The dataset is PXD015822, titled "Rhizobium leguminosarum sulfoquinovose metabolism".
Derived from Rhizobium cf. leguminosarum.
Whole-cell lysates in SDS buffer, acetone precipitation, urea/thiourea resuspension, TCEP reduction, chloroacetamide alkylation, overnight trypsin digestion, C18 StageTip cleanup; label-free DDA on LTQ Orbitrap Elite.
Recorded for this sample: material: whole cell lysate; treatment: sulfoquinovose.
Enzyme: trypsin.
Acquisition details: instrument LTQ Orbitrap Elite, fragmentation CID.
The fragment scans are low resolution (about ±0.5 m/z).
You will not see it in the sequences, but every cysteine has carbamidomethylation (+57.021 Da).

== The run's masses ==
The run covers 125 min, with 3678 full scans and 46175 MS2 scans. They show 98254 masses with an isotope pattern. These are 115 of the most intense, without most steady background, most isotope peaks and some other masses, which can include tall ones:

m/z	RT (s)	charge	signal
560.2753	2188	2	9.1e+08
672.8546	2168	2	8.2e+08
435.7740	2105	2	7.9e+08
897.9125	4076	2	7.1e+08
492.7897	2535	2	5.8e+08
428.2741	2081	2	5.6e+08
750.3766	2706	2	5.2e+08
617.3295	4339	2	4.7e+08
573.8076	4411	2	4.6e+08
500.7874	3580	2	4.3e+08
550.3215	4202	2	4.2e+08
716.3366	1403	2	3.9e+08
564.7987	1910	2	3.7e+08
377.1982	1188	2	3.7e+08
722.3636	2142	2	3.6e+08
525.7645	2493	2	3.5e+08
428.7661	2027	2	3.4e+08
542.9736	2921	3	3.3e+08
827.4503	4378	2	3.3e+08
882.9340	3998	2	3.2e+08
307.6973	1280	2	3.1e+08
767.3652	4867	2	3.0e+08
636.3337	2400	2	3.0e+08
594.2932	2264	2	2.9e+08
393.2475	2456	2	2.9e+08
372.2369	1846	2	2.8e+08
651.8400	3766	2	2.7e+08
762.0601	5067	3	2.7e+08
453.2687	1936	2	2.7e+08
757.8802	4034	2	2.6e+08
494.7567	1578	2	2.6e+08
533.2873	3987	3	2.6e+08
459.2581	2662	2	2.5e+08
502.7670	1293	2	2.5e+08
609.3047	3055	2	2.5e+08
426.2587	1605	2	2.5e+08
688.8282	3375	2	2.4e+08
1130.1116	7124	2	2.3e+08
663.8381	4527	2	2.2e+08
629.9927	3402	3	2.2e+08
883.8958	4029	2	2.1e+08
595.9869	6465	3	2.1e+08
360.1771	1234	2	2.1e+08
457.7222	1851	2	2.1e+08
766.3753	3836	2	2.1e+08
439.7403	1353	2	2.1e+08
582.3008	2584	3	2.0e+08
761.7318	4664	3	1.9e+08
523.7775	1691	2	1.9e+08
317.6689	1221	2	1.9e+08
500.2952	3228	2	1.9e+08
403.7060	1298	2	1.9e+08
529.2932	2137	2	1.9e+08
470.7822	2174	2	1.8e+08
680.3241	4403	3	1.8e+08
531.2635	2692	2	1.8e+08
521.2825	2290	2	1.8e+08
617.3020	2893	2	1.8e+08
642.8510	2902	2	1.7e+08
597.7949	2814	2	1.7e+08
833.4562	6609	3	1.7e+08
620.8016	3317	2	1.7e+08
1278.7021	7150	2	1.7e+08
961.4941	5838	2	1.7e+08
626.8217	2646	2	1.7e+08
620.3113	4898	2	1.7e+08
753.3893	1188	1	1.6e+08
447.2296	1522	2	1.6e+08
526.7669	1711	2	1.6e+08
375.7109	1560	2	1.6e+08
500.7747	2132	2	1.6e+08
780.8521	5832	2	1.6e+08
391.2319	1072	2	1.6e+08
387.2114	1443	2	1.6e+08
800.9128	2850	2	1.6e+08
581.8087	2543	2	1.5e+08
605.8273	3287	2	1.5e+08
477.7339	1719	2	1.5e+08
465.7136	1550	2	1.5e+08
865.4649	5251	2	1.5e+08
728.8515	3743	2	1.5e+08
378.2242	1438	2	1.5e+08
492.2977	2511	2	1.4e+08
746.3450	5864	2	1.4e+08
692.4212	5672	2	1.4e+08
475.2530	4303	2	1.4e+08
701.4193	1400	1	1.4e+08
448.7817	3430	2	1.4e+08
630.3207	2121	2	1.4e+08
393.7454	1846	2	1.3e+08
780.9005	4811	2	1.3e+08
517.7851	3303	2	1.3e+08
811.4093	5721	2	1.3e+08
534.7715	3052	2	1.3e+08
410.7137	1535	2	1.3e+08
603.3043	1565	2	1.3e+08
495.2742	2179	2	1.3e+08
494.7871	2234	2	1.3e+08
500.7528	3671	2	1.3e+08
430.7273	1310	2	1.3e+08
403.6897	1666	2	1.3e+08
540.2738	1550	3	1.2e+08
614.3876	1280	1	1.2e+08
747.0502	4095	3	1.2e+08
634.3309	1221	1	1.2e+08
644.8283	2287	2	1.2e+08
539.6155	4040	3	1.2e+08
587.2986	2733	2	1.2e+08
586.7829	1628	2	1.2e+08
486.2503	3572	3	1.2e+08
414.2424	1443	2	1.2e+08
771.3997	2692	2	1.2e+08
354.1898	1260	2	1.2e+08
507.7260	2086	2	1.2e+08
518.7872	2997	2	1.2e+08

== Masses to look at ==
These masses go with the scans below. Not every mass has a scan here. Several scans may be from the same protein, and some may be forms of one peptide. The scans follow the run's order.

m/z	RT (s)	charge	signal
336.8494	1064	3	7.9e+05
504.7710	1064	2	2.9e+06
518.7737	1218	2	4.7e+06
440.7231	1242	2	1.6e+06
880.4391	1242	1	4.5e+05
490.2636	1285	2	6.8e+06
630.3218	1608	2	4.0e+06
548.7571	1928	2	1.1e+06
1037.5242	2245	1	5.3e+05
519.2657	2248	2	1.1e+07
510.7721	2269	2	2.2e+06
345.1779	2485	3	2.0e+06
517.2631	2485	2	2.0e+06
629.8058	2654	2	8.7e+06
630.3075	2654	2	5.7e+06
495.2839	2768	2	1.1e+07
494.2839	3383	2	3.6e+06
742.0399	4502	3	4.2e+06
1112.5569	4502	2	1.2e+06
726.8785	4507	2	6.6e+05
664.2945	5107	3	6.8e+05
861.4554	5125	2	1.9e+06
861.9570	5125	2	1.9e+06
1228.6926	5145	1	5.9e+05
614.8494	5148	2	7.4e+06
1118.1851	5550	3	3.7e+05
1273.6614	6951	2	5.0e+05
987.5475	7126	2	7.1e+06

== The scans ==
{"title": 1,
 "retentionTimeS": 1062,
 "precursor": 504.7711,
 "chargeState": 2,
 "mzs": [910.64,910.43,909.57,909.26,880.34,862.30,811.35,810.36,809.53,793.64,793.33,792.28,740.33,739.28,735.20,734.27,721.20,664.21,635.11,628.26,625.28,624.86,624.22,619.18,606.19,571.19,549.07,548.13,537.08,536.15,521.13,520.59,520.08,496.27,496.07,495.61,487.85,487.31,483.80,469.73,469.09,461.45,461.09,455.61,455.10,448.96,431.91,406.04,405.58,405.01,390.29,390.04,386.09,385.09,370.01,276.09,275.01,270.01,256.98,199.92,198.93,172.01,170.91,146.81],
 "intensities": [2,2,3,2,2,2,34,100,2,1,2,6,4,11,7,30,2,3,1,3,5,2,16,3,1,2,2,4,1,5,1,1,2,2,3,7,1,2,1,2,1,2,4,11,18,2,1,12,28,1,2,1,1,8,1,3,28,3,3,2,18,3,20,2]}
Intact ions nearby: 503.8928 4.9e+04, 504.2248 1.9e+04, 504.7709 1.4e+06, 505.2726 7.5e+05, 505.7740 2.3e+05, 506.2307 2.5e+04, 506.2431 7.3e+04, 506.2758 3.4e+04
First choice: VVADYADKK [secure, 99%]
Source protein: 2',3'-cyclic-nucleotide 2'-phosphodiesterase (cpdB, A0A154I9U2, Rhizobium leguminosarum)
Interpreted peaks: 170.91 a2; 198.93 b2; 256.98 y2-H2O; 270.01 b3; 275.01 y2; 385.09 b4; 386.09 b4 13C; 405.58 y7²⁺; 455.10 y8²⁺; 461.09 y4; 495.61 prec-H2O²⁺; 520.08 a5; 548.13 b5; 549.07 b5 13C; 619.18 b6; 624.22 y5; 734.27 b7; 735.20 b7 13C; 739.28 y6; 740.33 y6 13C; 792.28 y7-H2O; 810.36 y7; 811.35 y7 13C; 862.30 b8; 909.26 y8

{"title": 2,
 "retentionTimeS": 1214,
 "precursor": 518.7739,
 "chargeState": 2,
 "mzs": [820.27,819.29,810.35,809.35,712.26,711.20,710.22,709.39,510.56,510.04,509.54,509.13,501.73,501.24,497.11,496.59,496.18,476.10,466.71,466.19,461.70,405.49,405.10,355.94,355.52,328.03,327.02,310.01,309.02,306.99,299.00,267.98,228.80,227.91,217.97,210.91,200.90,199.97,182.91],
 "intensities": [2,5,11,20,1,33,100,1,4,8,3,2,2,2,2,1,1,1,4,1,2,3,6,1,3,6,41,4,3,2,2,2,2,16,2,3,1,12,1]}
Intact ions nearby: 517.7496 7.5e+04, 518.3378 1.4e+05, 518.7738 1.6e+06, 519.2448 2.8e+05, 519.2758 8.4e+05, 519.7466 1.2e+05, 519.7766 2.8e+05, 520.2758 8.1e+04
First choice: no peptide assigned

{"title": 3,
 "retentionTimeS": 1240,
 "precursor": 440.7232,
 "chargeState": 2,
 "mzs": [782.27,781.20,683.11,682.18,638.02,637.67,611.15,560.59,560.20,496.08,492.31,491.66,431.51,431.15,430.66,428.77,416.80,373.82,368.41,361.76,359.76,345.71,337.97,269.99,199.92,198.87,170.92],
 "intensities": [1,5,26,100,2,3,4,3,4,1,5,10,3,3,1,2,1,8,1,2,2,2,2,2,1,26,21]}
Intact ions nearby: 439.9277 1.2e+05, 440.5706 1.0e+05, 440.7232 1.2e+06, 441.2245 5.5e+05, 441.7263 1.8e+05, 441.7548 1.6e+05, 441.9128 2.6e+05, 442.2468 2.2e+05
Against scan 1, the neutral mass is about 128.10 Da lighter. The peaks in common include scan 1's b2 and b3. Moved by the same mass: that scan's y6 to 611.15 (y5 here), y7 to 682.18 (y6 here), y8 to 781.20 (y7 here).
First choice: VVADYADK [secure, 99%]
Source protein: 2',3'-cyclic-nucleotide 2'-phosphodiesterase (cpdB, A0A154I9U2, Rhizobium leguminosarum)
Interpreted peaks: 170.92 a2; 198.87 b2; 269.99 b3; 431.51 prec-H2O²⁺; 611.15 y5; 682.18 y6; 683.11 y6 13C; 781.20 y7; 782.27 y7 13C

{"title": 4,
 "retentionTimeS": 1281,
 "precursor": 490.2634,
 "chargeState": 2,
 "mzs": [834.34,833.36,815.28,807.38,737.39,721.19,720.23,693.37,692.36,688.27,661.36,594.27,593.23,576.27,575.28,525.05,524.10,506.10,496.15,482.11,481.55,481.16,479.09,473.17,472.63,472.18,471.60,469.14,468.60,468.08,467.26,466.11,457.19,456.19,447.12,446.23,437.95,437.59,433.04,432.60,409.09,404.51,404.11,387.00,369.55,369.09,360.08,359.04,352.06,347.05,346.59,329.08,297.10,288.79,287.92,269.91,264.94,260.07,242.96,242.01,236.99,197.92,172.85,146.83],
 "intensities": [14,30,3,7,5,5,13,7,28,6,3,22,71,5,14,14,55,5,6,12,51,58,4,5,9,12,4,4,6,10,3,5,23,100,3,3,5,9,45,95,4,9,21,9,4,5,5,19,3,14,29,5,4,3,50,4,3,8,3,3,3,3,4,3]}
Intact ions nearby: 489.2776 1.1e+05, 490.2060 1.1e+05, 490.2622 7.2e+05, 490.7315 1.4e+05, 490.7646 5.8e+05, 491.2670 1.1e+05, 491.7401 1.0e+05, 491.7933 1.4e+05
First choice: DGDVHPVIK [secure, 99%]
Source protein: 2',3'-cyclic-nucleotide 2'-phosphodiesterase (cpdB, A0A154I9U2, Rhizobium leguminosarum)
Interpreted peaks: 269.91 b3-H2O; 287.92 b3; 297.10 y5²⁺; 346.59 y6²⁺; 359.04 y3 or a4; 369.09 b4-H2O; 387.00 b4; 404.11 y7²⁺; 432.60 y8²⁺; 456.19 y4; 457.19 y4 13C; 481.16 prec-H2O²⁺; 496.15 a5; 506.10 b5-H2O; 524.10 b5; 525.05 b5 13C; 575.28 y5-H2O; 593.23 y5; 594.27 y5 13C; 692.36 y6; 693.37 y6 13C; 720.23 b7; 721.19 b7 13C; 807.38 y7; 815.28 b8-H2O; 833.36 b8; 834.34 b8 13C

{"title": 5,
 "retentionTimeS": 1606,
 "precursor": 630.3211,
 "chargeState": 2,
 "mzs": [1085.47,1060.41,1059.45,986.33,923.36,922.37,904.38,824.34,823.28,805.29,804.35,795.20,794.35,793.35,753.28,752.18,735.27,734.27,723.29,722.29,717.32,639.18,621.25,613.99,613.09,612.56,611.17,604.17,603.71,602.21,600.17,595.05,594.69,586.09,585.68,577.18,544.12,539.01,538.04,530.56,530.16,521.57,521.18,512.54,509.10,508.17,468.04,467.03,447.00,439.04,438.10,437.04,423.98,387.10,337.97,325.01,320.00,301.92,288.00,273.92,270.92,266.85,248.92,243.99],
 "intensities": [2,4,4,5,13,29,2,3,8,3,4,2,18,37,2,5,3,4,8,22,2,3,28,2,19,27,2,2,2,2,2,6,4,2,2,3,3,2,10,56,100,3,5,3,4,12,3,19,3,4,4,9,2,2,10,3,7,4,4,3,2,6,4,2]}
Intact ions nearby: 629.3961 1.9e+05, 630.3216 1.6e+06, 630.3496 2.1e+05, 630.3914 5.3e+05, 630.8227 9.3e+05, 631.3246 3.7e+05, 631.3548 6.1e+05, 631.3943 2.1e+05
First choice: AEHEATLAYVR [secure, 99%]
Source protein: 2',3'-cyclic-nucleotide 2'-phosphodiesterase (cpdB, A0A154I9U2, Rhizobium leguminosarum)
Interpreted peaks: 273.92 y2; 320.00 b3-H2O; 337.97 b3; 437.04 y3; 438.10 y3 13C; 467.03 b4; 468.04 b4 13C; 508.17 y4; 509.10 y4 13C; 530.16 y9²⁺; 538.04 b5; 539.01 b5 13C; 594.69 y10²⁺; 604.17 y5-NH3; 621.25 y5; 639.18 b6; 722.29 y6; 723.29 y6 13C; 734.27 b7-H2O; 735.27 b7-H2O 13C; 752.18 b7; 753.28 b7 13C; 793.35 y7; 794.35 y7 13C; 823.28 b8; 824.34 b8 13C; 904.38 y8-H2O; 922.37 y8; 923.36 y8 13C; 986.33 b9; 1059.45 y9; 1060.41 y9 13C; 1085.47 b10

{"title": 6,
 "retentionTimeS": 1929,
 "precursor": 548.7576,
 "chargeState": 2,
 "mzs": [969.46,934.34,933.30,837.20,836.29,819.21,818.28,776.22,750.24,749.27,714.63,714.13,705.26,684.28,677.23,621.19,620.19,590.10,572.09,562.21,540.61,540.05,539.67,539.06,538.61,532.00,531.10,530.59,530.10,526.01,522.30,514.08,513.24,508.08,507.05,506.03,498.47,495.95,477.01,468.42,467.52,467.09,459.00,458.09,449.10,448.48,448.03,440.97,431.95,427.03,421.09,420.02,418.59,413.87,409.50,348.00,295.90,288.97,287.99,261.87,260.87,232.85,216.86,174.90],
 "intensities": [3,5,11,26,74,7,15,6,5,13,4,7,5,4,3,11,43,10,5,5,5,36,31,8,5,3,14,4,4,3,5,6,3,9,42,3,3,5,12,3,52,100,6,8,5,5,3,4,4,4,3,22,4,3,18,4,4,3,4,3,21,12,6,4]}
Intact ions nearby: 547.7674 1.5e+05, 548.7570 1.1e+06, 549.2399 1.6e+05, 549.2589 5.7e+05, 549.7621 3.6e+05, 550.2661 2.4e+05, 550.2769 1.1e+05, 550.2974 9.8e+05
First choice: YPSELSGGMR [secure, 99%]
Source protein: ABC transporter ATP-binding protein (HLI17_22950, A0A7Y2R8G3, Rhizobium laguerreae)
Interpreted peaks: 174.90 y1; 232.85 a2; 260.87 b2; 287.99 y2-H2O; 348.00 b3; 409.50 y8-H2O²⁺; 418.59 y8²⁺; 420.02 y4; 421.09 y4 13C; 449.10 a4; 467.09 y9²⁺; 477.01 b4; 507.05 y5; 508.08 y5 13C; 540.05 prec-H2O²⁺; 572.09 b5-H2O; 590.10 b5; 620.19 y6; 621.19 y6 13C; 677.23 b6; 749.27 y7; 750.24 y7 13C; 818.28 y8-H2O; 836.29 y8; 837.20 y8 13C; 933.30 y9; 934.34 y9 13C

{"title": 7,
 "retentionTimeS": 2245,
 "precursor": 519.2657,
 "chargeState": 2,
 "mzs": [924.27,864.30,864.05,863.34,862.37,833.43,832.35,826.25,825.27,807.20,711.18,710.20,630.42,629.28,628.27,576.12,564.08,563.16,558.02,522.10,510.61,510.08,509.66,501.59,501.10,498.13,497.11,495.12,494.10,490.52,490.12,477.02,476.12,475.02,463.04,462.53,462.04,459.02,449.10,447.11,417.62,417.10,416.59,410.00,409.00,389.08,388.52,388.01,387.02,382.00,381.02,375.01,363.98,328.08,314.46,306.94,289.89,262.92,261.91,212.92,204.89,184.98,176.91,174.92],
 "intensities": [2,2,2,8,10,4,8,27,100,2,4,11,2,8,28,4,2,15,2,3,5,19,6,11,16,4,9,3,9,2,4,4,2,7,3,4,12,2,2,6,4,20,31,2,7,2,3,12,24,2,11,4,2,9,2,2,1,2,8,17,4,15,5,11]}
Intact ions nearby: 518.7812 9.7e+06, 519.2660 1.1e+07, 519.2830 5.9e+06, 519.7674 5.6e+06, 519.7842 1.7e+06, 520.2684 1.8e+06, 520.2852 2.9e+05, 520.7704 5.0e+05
First choice: IVDFTSEAR [secure, 99%]
Source protein: 2',3'-cyclic-nucleotide 2'-phosphodiesterase (cpdB, A0A154I9U2, Rhizobium leguminosarum)
Interpreted peaks: 174.92 y1; 184.98 a2; 212.92 b2; 328.08 b3; 375.01 y3; 447.11 a4; 462.04 y4; 475.02 b4; 476.12 b4 13C; 510.08 prec-H2O²⁺; 563.16 y5; 564.08 y5 13C; 576.12 b5; 710.20 y6; 711.18 y6 13C; 807.20 y7-H2O; 825.27 y7; 826.25 y7 13C; 863.34 b8; 924.27 y8

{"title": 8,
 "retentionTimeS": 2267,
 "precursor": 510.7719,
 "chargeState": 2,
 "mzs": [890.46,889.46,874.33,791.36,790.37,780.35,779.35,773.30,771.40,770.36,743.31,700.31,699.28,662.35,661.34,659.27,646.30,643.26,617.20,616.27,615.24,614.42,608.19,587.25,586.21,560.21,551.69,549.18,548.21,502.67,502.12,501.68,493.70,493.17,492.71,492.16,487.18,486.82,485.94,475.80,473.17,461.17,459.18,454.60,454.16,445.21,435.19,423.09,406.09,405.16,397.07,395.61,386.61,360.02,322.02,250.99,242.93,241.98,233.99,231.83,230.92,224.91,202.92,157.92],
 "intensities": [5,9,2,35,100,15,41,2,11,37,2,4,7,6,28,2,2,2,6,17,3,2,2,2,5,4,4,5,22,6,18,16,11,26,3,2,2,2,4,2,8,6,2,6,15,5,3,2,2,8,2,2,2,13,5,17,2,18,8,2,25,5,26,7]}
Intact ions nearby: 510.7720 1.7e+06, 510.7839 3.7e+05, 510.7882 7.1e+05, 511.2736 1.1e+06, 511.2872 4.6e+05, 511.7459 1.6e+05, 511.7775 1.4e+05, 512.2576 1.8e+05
First choice: MVELSNISK [secure, 99%]
Source protein: ABC transporter ATP-binding protein (HLI17_22950, A0A7Y2R8G3, Rhizobium laguerreae)
Interpreted peaks: 202.92 a2; 230.92 b2 or y4²⁺; 233.99 y2; 360.02 b3; 461.17 y4; 473.17 b4; 501.68 prec-H2O²⁺; 548.21 y5; 549.18 y5 13C; 560.21 b5; 643.26 y6-H2O; 661.34 y6; 662.35 y6 13C; 770.36 b7-NH3; 771.40 b7-NH3 13C; 773.30 y7-NH3; 790.37 y7; 791.36 y7 13C; 874.33 b8; 889.46 y8; 890.46 y8 13C

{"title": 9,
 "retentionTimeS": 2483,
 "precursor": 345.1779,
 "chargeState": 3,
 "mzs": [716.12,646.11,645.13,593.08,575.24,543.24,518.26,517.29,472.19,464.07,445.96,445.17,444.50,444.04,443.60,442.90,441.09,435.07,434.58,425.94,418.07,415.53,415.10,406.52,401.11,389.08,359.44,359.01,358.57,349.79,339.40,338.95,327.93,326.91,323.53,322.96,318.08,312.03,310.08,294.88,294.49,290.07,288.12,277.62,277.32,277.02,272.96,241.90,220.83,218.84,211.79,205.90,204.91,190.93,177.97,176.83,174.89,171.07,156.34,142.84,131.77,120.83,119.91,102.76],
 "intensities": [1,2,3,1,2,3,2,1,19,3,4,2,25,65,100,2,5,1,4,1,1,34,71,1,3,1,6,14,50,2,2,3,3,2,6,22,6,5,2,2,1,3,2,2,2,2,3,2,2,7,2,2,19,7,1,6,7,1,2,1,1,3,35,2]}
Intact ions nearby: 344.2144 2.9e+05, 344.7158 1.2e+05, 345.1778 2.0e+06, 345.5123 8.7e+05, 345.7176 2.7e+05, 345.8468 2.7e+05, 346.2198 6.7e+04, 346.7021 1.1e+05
First choice: FGLAGFEHR [secure, 99%]
Source protein: ABC transporter ATP-binding protein (HLI17_22950, A0A7Y2R8G3, Rhizobium laguerreae)
Interpreted peaks: 119.91 F immonium; 174.89 y1; 204.91 b2; 290.07 a3; 312.03 y2; 318.08 b3; 322.96 y5²⁺; 358.57 y6²⁺; 415.10 y7²⁺; 434.58 y8-H2O²⁺; 441.09 y3; 443.60 y8²⁺; 445.96 b5; 645.13 y5; 646.11 y5 13C

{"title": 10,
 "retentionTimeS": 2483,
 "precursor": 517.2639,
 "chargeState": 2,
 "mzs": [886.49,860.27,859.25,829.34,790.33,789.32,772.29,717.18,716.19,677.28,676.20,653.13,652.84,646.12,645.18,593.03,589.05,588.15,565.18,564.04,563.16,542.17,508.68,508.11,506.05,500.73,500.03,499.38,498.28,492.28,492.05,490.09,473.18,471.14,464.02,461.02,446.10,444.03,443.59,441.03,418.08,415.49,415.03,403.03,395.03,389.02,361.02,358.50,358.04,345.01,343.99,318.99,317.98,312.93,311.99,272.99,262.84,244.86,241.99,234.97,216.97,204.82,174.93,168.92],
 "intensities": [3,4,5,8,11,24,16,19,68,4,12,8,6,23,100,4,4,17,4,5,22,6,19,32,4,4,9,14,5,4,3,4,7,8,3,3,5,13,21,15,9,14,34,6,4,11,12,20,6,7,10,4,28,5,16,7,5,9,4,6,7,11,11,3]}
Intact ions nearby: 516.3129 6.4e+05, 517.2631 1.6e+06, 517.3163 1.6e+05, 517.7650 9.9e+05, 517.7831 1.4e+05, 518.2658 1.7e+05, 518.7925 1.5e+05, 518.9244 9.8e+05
Same neutral mass as scan 9, in a different charge state and at about the same time. Shared peaks include scan 9's b5, y1, y2, y3, y5, y6²⁺, y7²⁺ and y8²⁺.
First choice: FGLAGFEHR [secure, 99%]
Source protein: ABC transporter ATP-binding protein (HLI17_22950, A0A7Y2R8G3, Rhizobium laguerreae)
Interpreted peaks: 174.93 y1; 204.82 b2; 311.99 y2; 317.98 b3; 358.50 y6²⁺; 361.02 a4; 389.02 b4; 415.03 y7²⁺; 418.08 a5; 441.03 y3; 443.59 y8²⁺; 446.10 b5; 508.11 prec-H2O²⁺; 588.15 y4; 589.05 y4 13C; 645.18 y5; 646.12 y5 13C; 716.19 y6; 717.18 y6 13C; 829.34 y7; 859.25 b8

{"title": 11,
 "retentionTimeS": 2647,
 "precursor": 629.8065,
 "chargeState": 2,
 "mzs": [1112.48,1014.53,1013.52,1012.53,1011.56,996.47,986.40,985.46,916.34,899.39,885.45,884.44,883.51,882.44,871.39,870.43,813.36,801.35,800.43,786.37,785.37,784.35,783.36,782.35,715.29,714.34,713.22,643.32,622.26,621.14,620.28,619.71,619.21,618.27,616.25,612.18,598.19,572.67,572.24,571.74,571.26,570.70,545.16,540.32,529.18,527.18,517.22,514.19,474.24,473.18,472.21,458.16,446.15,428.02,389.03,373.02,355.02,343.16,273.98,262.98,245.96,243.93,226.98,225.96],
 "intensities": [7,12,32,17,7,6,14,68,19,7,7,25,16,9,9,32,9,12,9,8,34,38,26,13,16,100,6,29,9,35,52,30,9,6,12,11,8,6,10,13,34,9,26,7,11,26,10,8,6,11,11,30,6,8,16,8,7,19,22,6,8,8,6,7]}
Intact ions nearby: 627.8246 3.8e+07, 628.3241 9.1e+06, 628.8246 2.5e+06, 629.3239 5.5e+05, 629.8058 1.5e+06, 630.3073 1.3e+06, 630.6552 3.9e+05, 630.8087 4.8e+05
First choice: SWDGVANADPVK [secure, 99%]
Source protein: 2',3'-cyclic-nucleotide 2'-phosphodiesterase (cpdB, A0A154I9U2, Rhizobium leguminosarum)
Interpreted peaks: 245.96 a2 or y2; 273.98 b2; 343.16 y3; 389.03 b3; 428.02 b4-H2O; 446.15 b4; 458.16 y4; 517.22 a5; 527.18 b5-H2O; 529.18 y5; 545.16 b5; 598.19 b6-H2O; 616.25 b6; 643.32 y6; 713.22 b7-NH3; 714.34 y7; 715.29 y7 13C; 783.36 b8-H2O; 801.35 b8; 813.36 y8; 870.43 y9; 871.39 y9 13C; 899.39 b9-NH3; 916.34 b9; 985.46 y10; 986.40 y10 13C; 996.47 b10-NH3; 1013.52 b10; 1014.53 b10 13C; 1112.48 b11

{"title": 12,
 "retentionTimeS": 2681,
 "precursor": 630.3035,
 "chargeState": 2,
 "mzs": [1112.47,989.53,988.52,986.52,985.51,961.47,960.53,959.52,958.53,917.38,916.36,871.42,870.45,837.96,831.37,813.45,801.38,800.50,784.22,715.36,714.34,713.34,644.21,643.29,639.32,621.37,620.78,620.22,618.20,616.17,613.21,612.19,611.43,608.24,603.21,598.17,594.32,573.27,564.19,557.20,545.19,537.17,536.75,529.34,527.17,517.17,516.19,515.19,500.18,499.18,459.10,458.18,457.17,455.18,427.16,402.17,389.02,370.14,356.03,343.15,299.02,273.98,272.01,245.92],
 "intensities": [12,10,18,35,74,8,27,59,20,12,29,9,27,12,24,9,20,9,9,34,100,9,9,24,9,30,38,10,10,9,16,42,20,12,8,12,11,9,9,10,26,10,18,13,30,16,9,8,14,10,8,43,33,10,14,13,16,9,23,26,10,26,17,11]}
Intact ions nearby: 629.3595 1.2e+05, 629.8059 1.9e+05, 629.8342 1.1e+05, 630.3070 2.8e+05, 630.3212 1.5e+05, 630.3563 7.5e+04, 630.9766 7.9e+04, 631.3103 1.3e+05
First choice: SWDGVANADPVK with an M+1 precursor [probable, 90%]
Source protein: 2',3'-cyclic-nucleotide 2'-phosphodiesterase (cpdB, A0A154I9U2, Rhizobium leguminosarum)
Interpreted peaks: 273.98 b2; 343.15 y3; 389.02 b3; 458.18 y4; 459.10 y4 13C; 517.17 a5; 527.17 b5-H2O; 529.34 y5; 545.19 b5; 598.17 b6-H2O; 616.17 b6; 620.78 prec-H2O²⁺; 643.29 y6; 644.21 y6 13C; 713.34 b7-NH3; 714.34 y7; 715.36 y7 13C; 801.38 b8; 813.45 y8; 870.45 y9; 871.42 y9 13C; 916.36 b9; 917.38 b9 13C; 985.51 y10; 986.52 y10 13C; 1112.47 b11

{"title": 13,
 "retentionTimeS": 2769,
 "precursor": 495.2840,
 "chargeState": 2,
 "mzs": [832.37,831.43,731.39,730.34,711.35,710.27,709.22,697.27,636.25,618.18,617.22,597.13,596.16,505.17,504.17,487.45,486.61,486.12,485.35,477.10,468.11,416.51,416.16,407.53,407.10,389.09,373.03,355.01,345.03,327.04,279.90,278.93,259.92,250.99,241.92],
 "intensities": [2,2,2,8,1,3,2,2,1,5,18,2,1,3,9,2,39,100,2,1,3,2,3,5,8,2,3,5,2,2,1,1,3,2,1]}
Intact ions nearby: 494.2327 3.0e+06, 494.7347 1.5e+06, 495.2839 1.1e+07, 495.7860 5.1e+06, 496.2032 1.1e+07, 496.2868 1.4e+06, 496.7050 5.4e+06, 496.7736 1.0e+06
First choice: TGTIIDTIR [secure, 99%]
Source protein: a variant or close relative of 2',3'-cyclic-nucleotide 2'-phosphodiesterase (cpdB, A0A154I9U2, Rhizobium leguminosarum)
Interpreted peaks: 259.92 b3; 345.03 a4; 355.01 b4-H2O; 373.03 b4; 407.10 y7-H2O²⁺; 416.16 y7²⁺; 468.11 b5-H2O; 486.61 prec-H2O²⁺; 504.17 y4; 505.17 y4 13C; 617.22 y5; 618.18 y5 13C; 730.34 y6; 731.39 y6 13C

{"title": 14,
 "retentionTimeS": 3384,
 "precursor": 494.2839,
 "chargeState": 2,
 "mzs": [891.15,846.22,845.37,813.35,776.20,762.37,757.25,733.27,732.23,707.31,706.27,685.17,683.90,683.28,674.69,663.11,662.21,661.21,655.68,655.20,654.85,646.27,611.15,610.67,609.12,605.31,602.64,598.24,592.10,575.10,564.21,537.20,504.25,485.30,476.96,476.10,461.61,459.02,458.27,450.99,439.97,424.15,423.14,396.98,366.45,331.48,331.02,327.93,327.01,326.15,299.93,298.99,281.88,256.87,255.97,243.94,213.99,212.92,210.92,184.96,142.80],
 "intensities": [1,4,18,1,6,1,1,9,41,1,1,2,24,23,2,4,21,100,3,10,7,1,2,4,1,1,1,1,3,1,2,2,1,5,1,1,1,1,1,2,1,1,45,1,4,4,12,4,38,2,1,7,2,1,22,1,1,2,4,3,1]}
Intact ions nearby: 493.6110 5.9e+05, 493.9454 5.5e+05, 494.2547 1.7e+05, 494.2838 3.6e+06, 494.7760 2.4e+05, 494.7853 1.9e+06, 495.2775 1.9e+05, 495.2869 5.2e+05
First choice: AAIAPLFER [secure, 99%]
Source protein: ABC transporter ATP-binding protein (HLI17_22950, A0A7Y2R8G3, Rhizobium laguerreae)
Interpreted peaks: 255.97 b3; 298.99 a4; 327.01 b4; 331.02 y5²⁺; 423.14 y7²⁺; 485.30 prec-H2O²⁺; 661.21 y5; 662.21 y5 13C; 732.23 y6; 733.27 y6 13C; 845.37 y7; 846.22 y7 13C

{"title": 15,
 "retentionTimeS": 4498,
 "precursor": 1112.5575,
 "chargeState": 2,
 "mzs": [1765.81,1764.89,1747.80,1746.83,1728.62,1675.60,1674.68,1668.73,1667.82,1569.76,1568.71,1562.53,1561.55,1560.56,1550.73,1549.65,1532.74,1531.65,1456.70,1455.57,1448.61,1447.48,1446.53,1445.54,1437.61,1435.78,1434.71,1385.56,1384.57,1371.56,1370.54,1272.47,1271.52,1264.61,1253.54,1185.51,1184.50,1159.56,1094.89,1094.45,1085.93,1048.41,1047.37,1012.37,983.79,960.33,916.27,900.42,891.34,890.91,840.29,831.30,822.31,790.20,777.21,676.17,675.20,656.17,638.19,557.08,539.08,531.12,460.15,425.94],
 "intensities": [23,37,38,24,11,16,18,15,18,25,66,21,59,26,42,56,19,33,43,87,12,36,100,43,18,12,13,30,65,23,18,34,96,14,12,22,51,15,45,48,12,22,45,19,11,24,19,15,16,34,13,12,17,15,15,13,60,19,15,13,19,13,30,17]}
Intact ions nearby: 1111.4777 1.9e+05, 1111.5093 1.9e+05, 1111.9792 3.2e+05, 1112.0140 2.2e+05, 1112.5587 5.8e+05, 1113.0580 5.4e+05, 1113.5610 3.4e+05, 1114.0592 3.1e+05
First choice: EAGADIVIALSHSGIDGSAPSEK [secure, 99%]
Source protein: 2',3'-cyclic-nucleotide 2'-phosphodiesterase (cpdB, A0A154I9U2, Rhizobium leguminosarum)
Interpreted peaks: 425.94 b5-H2O; 460.15 y4; 531.12 y5; 539.08 b6-H2O; 557.08 b6; 638.19 b7-H2O; 656.17 b7; 675.20 y7; 676.17 y7 13C; 790.20 y8; 822.31 b9-H2O; 840.29 b9; 890.91 y18²⁺; 960.33 y10; 1047.37 y11; 1048.41 y11 13C; 1159.56 b12-H2O; 1184.50 y12; 1185.51 y12 13C; 1253.54 y13-H2O; 1264.61 b13; 1271.52 y13; 1272.47 y13 13C; 1384.57 y14; 1385.56 y14 13C; 1434.71 b15; 1435.78 b15 13C; 1437.61 y15-H2O; 1455.57 y15; 1456.70 y15 13C; 1531.65 b16-H2O; 1532.74 b16-H2O 13C; 1549.65 b16; 1550.73 b16 13C; 1568.71 y16; 1569.76 y16 13C; 1667.82 y17; 1668.73 y17 13C; 1746.83 b19-H2O; 1764.89 b19; 1765.81 b19 13C

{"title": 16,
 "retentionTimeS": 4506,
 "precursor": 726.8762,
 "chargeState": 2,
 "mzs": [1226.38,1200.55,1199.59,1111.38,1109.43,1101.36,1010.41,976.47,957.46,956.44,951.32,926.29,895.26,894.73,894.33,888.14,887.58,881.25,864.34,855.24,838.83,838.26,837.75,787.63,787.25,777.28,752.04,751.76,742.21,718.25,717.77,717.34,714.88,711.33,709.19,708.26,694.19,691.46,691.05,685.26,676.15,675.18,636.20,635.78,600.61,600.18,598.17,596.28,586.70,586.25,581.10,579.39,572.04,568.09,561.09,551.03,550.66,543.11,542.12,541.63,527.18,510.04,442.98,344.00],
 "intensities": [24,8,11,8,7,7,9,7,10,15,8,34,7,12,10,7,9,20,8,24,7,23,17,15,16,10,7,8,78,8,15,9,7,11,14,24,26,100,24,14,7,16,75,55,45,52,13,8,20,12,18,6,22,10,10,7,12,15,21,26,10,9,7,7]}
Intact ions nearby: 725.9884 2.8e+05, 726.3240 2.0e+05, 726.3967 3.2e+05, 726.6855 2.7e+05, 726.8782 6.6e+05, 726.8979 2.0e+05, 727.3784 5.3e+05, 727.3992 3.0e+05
First choice: IIDNAALGLEVHGM [secure, 99%]
Source protein: ABC transporter ATP-binding protein (HLI17_22950, A0A7Y2R8G3, Rhizobium laguerreae)
Interpreted peaks: 344.00 y3; 442.98 y4; 510.04 b5-NH3; 527.18 b5; 572.04 y5; 581.10 b6-NH3; 598.17 b6; 685.26 y6; 694.19 b7-NH3; 711.33 b7; 717.77 prec-H2O²⁺; 742.21 y7; 855.24 y8; 864.34 b9-NH3; 881.25 b9; 926.29 y9; 1010.41 b10; 1109.43 b11; 1111.38 y11; 1226.38 y12

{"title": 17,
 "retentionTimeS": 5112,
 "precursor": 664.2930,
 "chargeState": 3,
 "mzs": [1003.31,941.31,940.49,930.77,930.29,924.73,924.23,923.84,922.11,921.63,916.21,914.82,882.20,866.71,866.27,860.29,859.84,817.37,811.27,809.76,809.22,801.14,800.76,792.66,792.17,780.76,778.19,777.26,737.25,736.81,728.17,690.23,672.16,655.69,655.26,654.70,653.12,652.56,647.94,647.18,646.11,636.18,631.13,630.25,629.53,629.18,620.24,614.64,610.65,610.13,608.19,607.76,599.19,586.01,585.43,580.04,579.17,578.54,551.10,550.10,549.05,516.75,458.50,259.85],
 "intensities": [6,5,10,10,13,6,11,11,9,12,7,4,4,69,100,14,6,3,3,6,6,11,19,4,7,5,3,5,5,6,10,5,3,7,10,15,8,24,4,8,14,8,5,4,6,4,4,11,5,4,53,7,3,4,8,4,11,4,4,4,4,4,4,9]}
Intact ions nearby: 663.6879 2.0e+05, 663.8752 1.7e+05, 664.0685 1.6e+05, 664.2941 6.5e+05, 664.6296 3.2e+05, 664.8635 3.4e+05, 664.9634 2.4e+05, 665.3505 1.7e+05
First choice: MQMQEWLQGMWTEHR [secure, 99%]
Source protein: ABC transporter ATP-binding protein (HLI17_22950, A0A7Y2R8G3, Rhizobium laguerreae)
Interpreted peaks: 579.17 y9²⁺; 728.17 y5 or y11-H2O²⁺; 736.81 y11²⁺; 800.76 y12²⁺; 866.27 y13²⁺; 921.63 y14-H2O²⁺; 930.77 y14²⁺

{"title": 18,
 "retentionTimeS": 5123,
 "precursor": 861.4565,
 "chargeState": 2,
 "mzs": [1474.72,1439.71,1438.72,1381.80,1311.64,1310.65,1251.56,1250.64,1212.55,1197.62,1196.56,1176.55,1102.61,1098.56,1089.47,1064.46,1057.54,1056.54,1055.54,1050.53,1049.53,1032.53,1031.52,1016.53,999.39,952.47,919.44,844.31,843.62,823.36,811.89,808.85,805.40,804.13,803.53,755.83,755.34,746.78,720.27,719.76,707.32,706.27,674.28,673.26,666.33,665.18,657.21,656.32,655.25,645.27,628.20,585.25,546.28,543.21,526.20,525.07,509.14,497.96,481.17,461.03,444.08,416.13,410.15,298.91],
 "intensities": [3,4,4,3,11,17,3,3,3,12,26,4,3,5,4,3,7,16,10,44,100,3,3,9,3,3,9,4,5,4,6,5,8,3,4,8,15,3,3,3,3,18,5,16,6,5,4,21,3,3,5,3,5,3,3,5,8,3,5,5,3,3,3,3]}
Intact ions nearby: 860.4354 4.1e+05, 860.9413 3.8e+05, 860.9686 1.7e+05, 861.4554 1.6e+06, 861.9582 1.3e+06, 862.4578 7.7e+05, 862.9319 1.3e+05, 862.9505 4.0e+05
First choice: VLAGANFPFVCANLTK [secure, 99%]
Source protein: 2',3'-cyclic-nucleotide 2'-phosphodiesterase (cpdB, A0A154I9U2, Rhizobium leguminosarum)
Interpreted peaks: 546.28 y5; 645.27 a7; 655.25 b7-H2O; 656.32 b7-NH3; 657.21 b7-NH3 13C; 673.26 b7; 674.28 b7 13C; 706.27 y6; 707.32 y6 13C; 755.34 y14²⁺; 805.40 y7; 811.89 y15²⁺; 952.47 y8; 1016.53 b10; 1031.52 y9-H2O; 1032.53 y9-NH3; 1049.53 y9; 1050.53 y9 13C; 1176.55 b11; 1196.56 y10; 1197.62 y10 13C; 1310.65 y11; 1311.64 y11 13C; 1381.80 y12; 1438.72 y13; 1439.71 y13 13C; 1474.72 b14

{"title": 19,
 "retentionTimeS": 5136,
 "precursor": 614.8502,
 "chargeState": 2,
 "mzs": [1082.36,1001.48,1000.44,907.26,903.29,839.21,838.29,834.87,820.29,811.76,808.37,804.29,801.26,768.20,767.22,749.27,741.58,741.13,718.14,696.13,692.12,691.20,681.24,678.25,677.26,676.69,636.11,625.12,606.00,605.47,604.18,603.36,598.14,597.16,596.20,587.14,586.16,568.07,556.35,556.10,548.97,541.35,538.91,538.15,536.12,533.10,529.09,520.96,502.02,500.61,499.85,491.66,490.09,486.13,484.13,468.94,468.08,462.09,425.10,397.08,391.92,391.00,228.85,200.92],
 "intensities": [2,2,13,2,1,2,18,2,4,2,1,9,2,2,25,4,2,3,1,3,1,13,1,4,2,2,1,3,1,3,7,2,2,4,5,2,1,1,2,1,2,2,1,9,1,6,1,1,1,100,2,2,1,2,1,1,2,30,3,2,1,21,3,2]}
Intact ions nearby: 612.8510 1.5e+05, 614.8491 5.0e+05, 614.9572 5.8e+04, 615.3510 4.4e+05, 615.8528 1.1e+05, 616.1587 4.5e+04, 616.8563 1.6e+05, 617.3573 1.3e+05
First choice: DLPVLSAAAPFK [secure, 99%]
Source protein: 2',3'-cyclic-nucleotide 2'-phosphodiesterase (cpdB, A0A154I9U2, Rhizobium leguminosarum)
Interpreted peaks: 200.92 a2; 228.85 b2; 391.00 y3; 391.92 y3 13C; 397.08 a4; 425.10 b4; 462.09 y4; 491.66 y10-H2O²⁺; 500.61 y10²⁺; 533.10 y5; 538.15 b5; 604.18 y6; 625.12 b6; 678.25 b7-H2O; 691.20 y7; 692.12 y7 13C; 696.13 b7; 749.27 b8-H2O; 767.22 b8; 768.20 b8 13C; 804.29 y8; 820.29 b9-H2O; 838.29 b9; 839.21 b9 13C; 1000.44 y10; 1001.48 y10 13C

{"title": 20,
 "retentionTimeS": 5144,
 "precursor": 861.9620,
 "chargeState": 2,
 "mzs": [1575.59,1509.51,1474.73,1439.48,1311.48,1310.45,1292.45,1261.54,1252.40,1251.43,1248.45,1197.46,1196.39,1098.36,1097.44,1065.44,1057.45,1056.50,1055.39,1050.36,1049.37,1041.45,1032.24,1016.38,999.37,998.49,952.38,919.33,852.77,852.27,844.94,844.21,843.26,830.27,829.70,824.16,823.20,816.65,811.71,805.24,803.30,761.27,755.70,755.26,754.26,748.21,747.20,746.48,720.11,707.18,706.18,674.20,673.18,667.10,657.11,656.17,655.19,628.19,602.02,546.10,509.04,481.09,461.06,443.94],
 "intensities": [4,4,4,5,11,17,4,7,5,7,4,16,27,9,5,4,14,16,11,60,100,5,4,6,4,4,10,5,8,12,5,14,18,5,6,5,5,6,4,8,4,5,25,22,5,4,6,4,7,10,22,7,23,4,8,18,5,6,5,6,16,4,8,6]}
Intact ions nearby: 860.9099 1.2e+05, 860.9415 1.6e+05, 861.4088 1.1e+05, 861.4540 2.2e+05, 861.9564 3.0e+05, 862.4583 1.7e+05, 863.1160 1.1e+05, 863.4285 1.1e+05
First choice: VLAGANFPFVCANLTK with an M+1 precursor [probable, 90%]
Source protein: 2',3'-cyclic-nucleotide 2'-phosphodiesterase (cpdB, A0A154I9U2, Rhizobium leguminosarum)
Interpreted peaks: 509.04 b6-NH3; 546.10 y5; 655.19 b7-H2O; 656.17 b7-NH3; 657.11 b7-NH3 13C; 673.18 b7; 674.20 b7 13C; 706.18 y6; 707.18 y6 13C; 755.70 y14²⁺; 805.24 y7; 811.71 y15²⁺; 852.27 prec-H2O²⁺; 952.38 y8; 998.49 b10-H2O; 999.37 b10-NH3; 1016.38 b10; 1049.37 y9; 1050.36 y9 13C; 1196.39 y10; 1197.46 y10 13C; 1292.45 y11-H2O; 1310.45 y11; 1311.48 y11 13C; 1474.73 b14; 1509.51 y14; 1575.59 b15

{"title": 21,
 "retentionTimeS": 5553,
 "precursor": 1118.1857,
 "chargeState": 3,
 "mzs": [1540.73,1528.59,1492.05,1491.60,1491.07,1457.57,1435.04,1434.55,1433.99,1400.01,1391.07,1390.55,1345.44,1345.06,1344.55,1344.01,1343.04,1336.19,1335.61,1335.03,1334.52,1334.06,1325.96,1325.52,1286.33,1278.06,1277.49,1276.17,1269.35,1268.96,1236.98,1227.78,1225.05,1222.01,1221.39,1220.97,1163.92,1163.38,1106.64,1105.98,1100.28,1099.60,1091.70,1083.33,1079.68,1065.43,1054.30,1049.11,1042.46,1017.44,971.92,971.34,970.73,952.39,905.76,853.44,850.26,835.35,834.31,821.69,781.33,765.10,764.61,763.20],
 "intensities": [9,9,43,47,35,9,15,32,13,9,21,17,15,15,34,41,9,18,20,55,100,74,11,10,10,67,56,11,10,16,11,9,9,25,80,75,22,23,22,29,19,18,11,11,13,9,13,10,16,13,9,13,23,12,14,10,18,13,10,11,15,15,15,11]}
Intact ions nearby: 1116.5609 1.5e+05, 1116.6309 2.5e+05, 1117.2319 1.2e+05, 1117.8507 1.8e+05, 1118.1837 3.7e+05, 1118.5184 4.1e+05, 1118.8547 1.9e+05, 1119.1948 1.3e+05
First choice: AEAVNSLLIDNGDVLQGNPMGDYMAYQHGMK with an M+1 precursor [probable, 90%] / AEAVNSLLIDN[Deamidated]GDVLQGNPMGDYMAYQHGMK [outside chance, 5%]
Source protein: 2',3'-cyclic-nucleotide 2'-phosphodiesterase (cpdB, A0A154I9U2, Rhizobium leguminosarum)
Interpreted peaks for the leading candidate: 763.20 b15²⁺ or y6; 834.31 y7; 850.26 y15²⁺; 1106.64 y20²⁺; 1221.39 y22²⁺; 1278.06 y23²⁺; 1334.52 y24²⁺; 1390.55 y25²⁺; 1434.55 y26²⁺; 1491.60 y27²⁺; 1528.59 y13; 1540.73 y28²⁺

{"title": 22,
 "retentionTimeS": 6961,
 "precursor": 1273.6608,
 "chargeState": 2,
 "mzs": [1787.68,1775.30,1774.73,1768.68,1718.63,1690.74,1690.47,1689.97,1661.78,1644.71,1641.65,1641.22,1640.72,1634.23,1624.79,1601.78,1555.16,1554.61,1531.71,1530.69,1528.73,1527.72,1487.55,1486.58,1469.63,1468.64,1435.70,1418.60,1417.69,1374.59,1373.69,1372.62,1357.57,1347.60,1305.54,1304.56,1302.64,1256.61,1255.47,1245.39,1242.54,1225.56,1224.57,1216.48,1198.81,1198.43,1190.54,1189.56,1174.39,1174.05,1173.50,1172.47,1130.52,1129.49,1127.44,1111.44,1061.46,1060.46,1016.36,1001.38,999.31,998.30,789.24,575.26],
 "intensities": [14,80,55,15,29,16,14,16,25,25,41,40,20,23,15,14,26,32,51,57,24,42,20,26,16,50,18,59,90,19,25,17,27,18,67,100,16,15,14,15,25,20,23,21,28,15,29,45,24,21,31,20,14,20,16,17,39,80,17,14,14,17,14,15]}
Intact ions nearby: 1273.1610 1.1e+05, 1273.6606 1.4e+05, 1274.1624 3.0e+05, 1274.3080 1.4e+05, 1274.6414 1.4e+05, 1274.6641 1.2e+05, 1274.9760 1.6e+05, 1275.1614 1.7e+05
First choice: TVVQTQDMLLLDEPFGALDALTR [probable, 90%]
Source protein: ABC transporter ATP-binding protein (HLI17_22950, A0A7Y2R8G3, Rhizobium laguerreae)
Interpreted peaks: 575.26 y5; 998.30 b9-H2O; 1016.36 b9; 1060.46 y10; 1061.46 y10 13C; 1111.44 b10-H2O; 1129.49 b10; 1130.52 b10 13C; 1172.47 y11-NH3; 1173.50 y21²⁺; 1189.56 y11; 1190.54 y11 13C; 1224.57 b11-H2O; 1242.54 b11; 1304.56 y12; 1305.54 y12 13C; 1357.57 b12; 1417.69 y13; 1418.60 y13 13C; 1468.64 b13-H2O; 1486.58 b13; 1487.55 b13 13C; 1530.69 y14; 1531.71 y14 13C; 1774.73 y16; 1787.68 b16

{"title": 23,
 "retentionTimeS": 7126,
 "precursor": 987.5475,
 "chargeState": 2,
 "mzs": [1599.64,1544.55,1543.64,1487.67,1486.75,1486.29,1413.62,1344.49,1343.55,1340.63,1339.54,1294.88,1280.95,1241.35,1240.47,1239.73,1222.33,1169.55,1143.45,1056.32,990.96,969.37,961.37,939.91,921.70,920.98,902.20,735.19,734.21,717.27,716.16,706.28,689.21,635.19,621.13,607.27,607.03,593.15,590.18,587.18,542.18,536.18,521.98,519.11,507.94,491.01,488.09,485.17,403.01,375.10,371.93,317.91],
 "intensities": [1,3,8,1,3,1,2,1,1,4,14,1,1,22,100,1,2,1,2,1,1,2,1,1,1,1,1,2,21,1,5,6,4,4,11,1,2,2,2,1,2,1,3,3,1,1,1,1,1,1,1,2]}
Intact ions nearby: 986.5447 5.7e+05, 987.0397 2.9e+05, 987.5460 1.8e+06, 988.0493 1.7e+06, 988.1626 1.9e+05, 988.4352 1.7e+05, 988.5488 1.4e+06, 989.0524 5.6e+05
First choice: IGFIGFVPPQIMLWDIK [secure, 99%]
Source protein: 2',3'-cyclic-nucleotide 2'-phosphodiesterase (cpdB, A0A154I9U2, Rhizobium leguminosarum)
Interpreted peaks: 375.10 y3; 621.13 y10²⁺; 635.19 b6; 706.28 a7; 716.16 b7-H2O; 717.27 b7-H2O 13C; 734.21 b7; 735.19 b7 13C; 1169.55 b11; 1240.47 y10; 1241.35 y10 13C; 1339.54 y11; 1340.63 y11 13C; 1413.62 b13; 1486.75 y12; 1487.67 y12 13C; 1543.64 y13; 1544.55 y13 13C

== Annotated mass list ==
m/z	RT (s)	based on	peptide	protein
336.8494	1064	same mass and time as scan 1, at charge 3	VVADYADKK	cpdB
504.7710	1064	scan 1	VVADYADKK	cpdB
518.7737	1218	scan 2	unknown	-
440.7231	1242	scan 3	VVADYADK	cpdB
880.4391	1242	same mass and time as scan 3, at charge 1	VVADYADK	cpdB
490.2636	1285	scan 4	DGDVHPVIK	cpdB
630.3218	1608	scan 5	AEHEATLAYVR	cpdB
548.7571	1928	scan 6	YPSELSGGMR	ABC transporter ATP-binding protein (A0A7Y2R8G3)
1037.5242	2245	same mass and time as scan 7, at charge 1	IVDFTSEAR	cpdB
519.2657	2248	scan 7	IVDFTSEAR	cpdB
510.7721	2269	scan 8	MVELSNISK	ABC transporter ATP-binding protein (A0A7Y2R8G3)
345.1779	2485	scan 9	FGLAGFEHR	ABC transporter ATP-binding protein (A0A7Y2R8G3)
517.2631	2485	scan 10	FGLAGFEHR	ABC transporter ATP-binding protein (A0A7Y2R8G3)
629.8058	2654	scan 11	SWDGVANADPVK	cpdB
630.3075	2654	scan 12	SWDGVANADPVK with an M+1 precursor	cpdB
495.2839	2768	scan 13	TGTIIDTIR	a variant or close relative of cpdB
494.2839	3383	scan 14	AAIAPLFER	ABC transporter ATP-binding protein (A0A7Y2R8G3)
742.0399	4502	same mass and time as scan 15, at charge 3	EAGADIVIALSHSGIDGSAPSEK	cpdB
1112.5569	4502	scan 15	EAGADIVIALSHSGIDGSAPSEK	cpdB
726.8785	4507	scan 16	IIDNAALGLEVHGM	ABC transporter ATP-binding protein (A0A7Y2R8G3)
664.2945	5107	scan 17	MQMQEWLQGMWTEHR	ABC transporter ATP-binding protein (A0A7Y2R8G3)
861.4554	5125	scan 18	VLAGANFPFVCANLTK	cpdB
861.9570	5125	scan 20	VLAGANFPFVCANLTK with an M+1 precursor	cpdB
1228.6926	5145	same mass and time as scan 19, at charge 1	DLPVLSAAAPFK	cpdB
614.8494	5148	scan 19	DLPVLSAAAPFK	cpdB
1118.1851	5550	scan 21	AEAVNSLLIDNGDVLQGNPMGDYMAYQHGMK with an M+1 precursor	cpdB
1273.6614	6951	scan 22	TVVQTQDMLLLDEPFGALDALTR	ABC transporter ATP-binding protein (A0A7Y2R8G3)
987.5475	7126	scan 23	IGFIGFVPPQIMLWDIK	cpdB

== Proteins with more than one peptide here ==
- Scans 1, 3, 4, 5, 7, 11, 12, 13, 15, 18, 19, 20, 21 and 23: 12 peptides of 2',3'-cyclic-nucleotide 2'-phosphodiesterase (cpdB, A0A154I9U2, Rhizobium leguminosarum) or of its close relatives.
- Scans 6, 8, 9, 10, 14, 16, 17 and 22: 7 peptides of ABC transporter ATP-binding protein (HLI17_22950, A0A7Y2R8G3, Rhizobium laguerreae). These scans cover residues 5-13, 91-104, 111-138 and 146-183 of its 270 residues.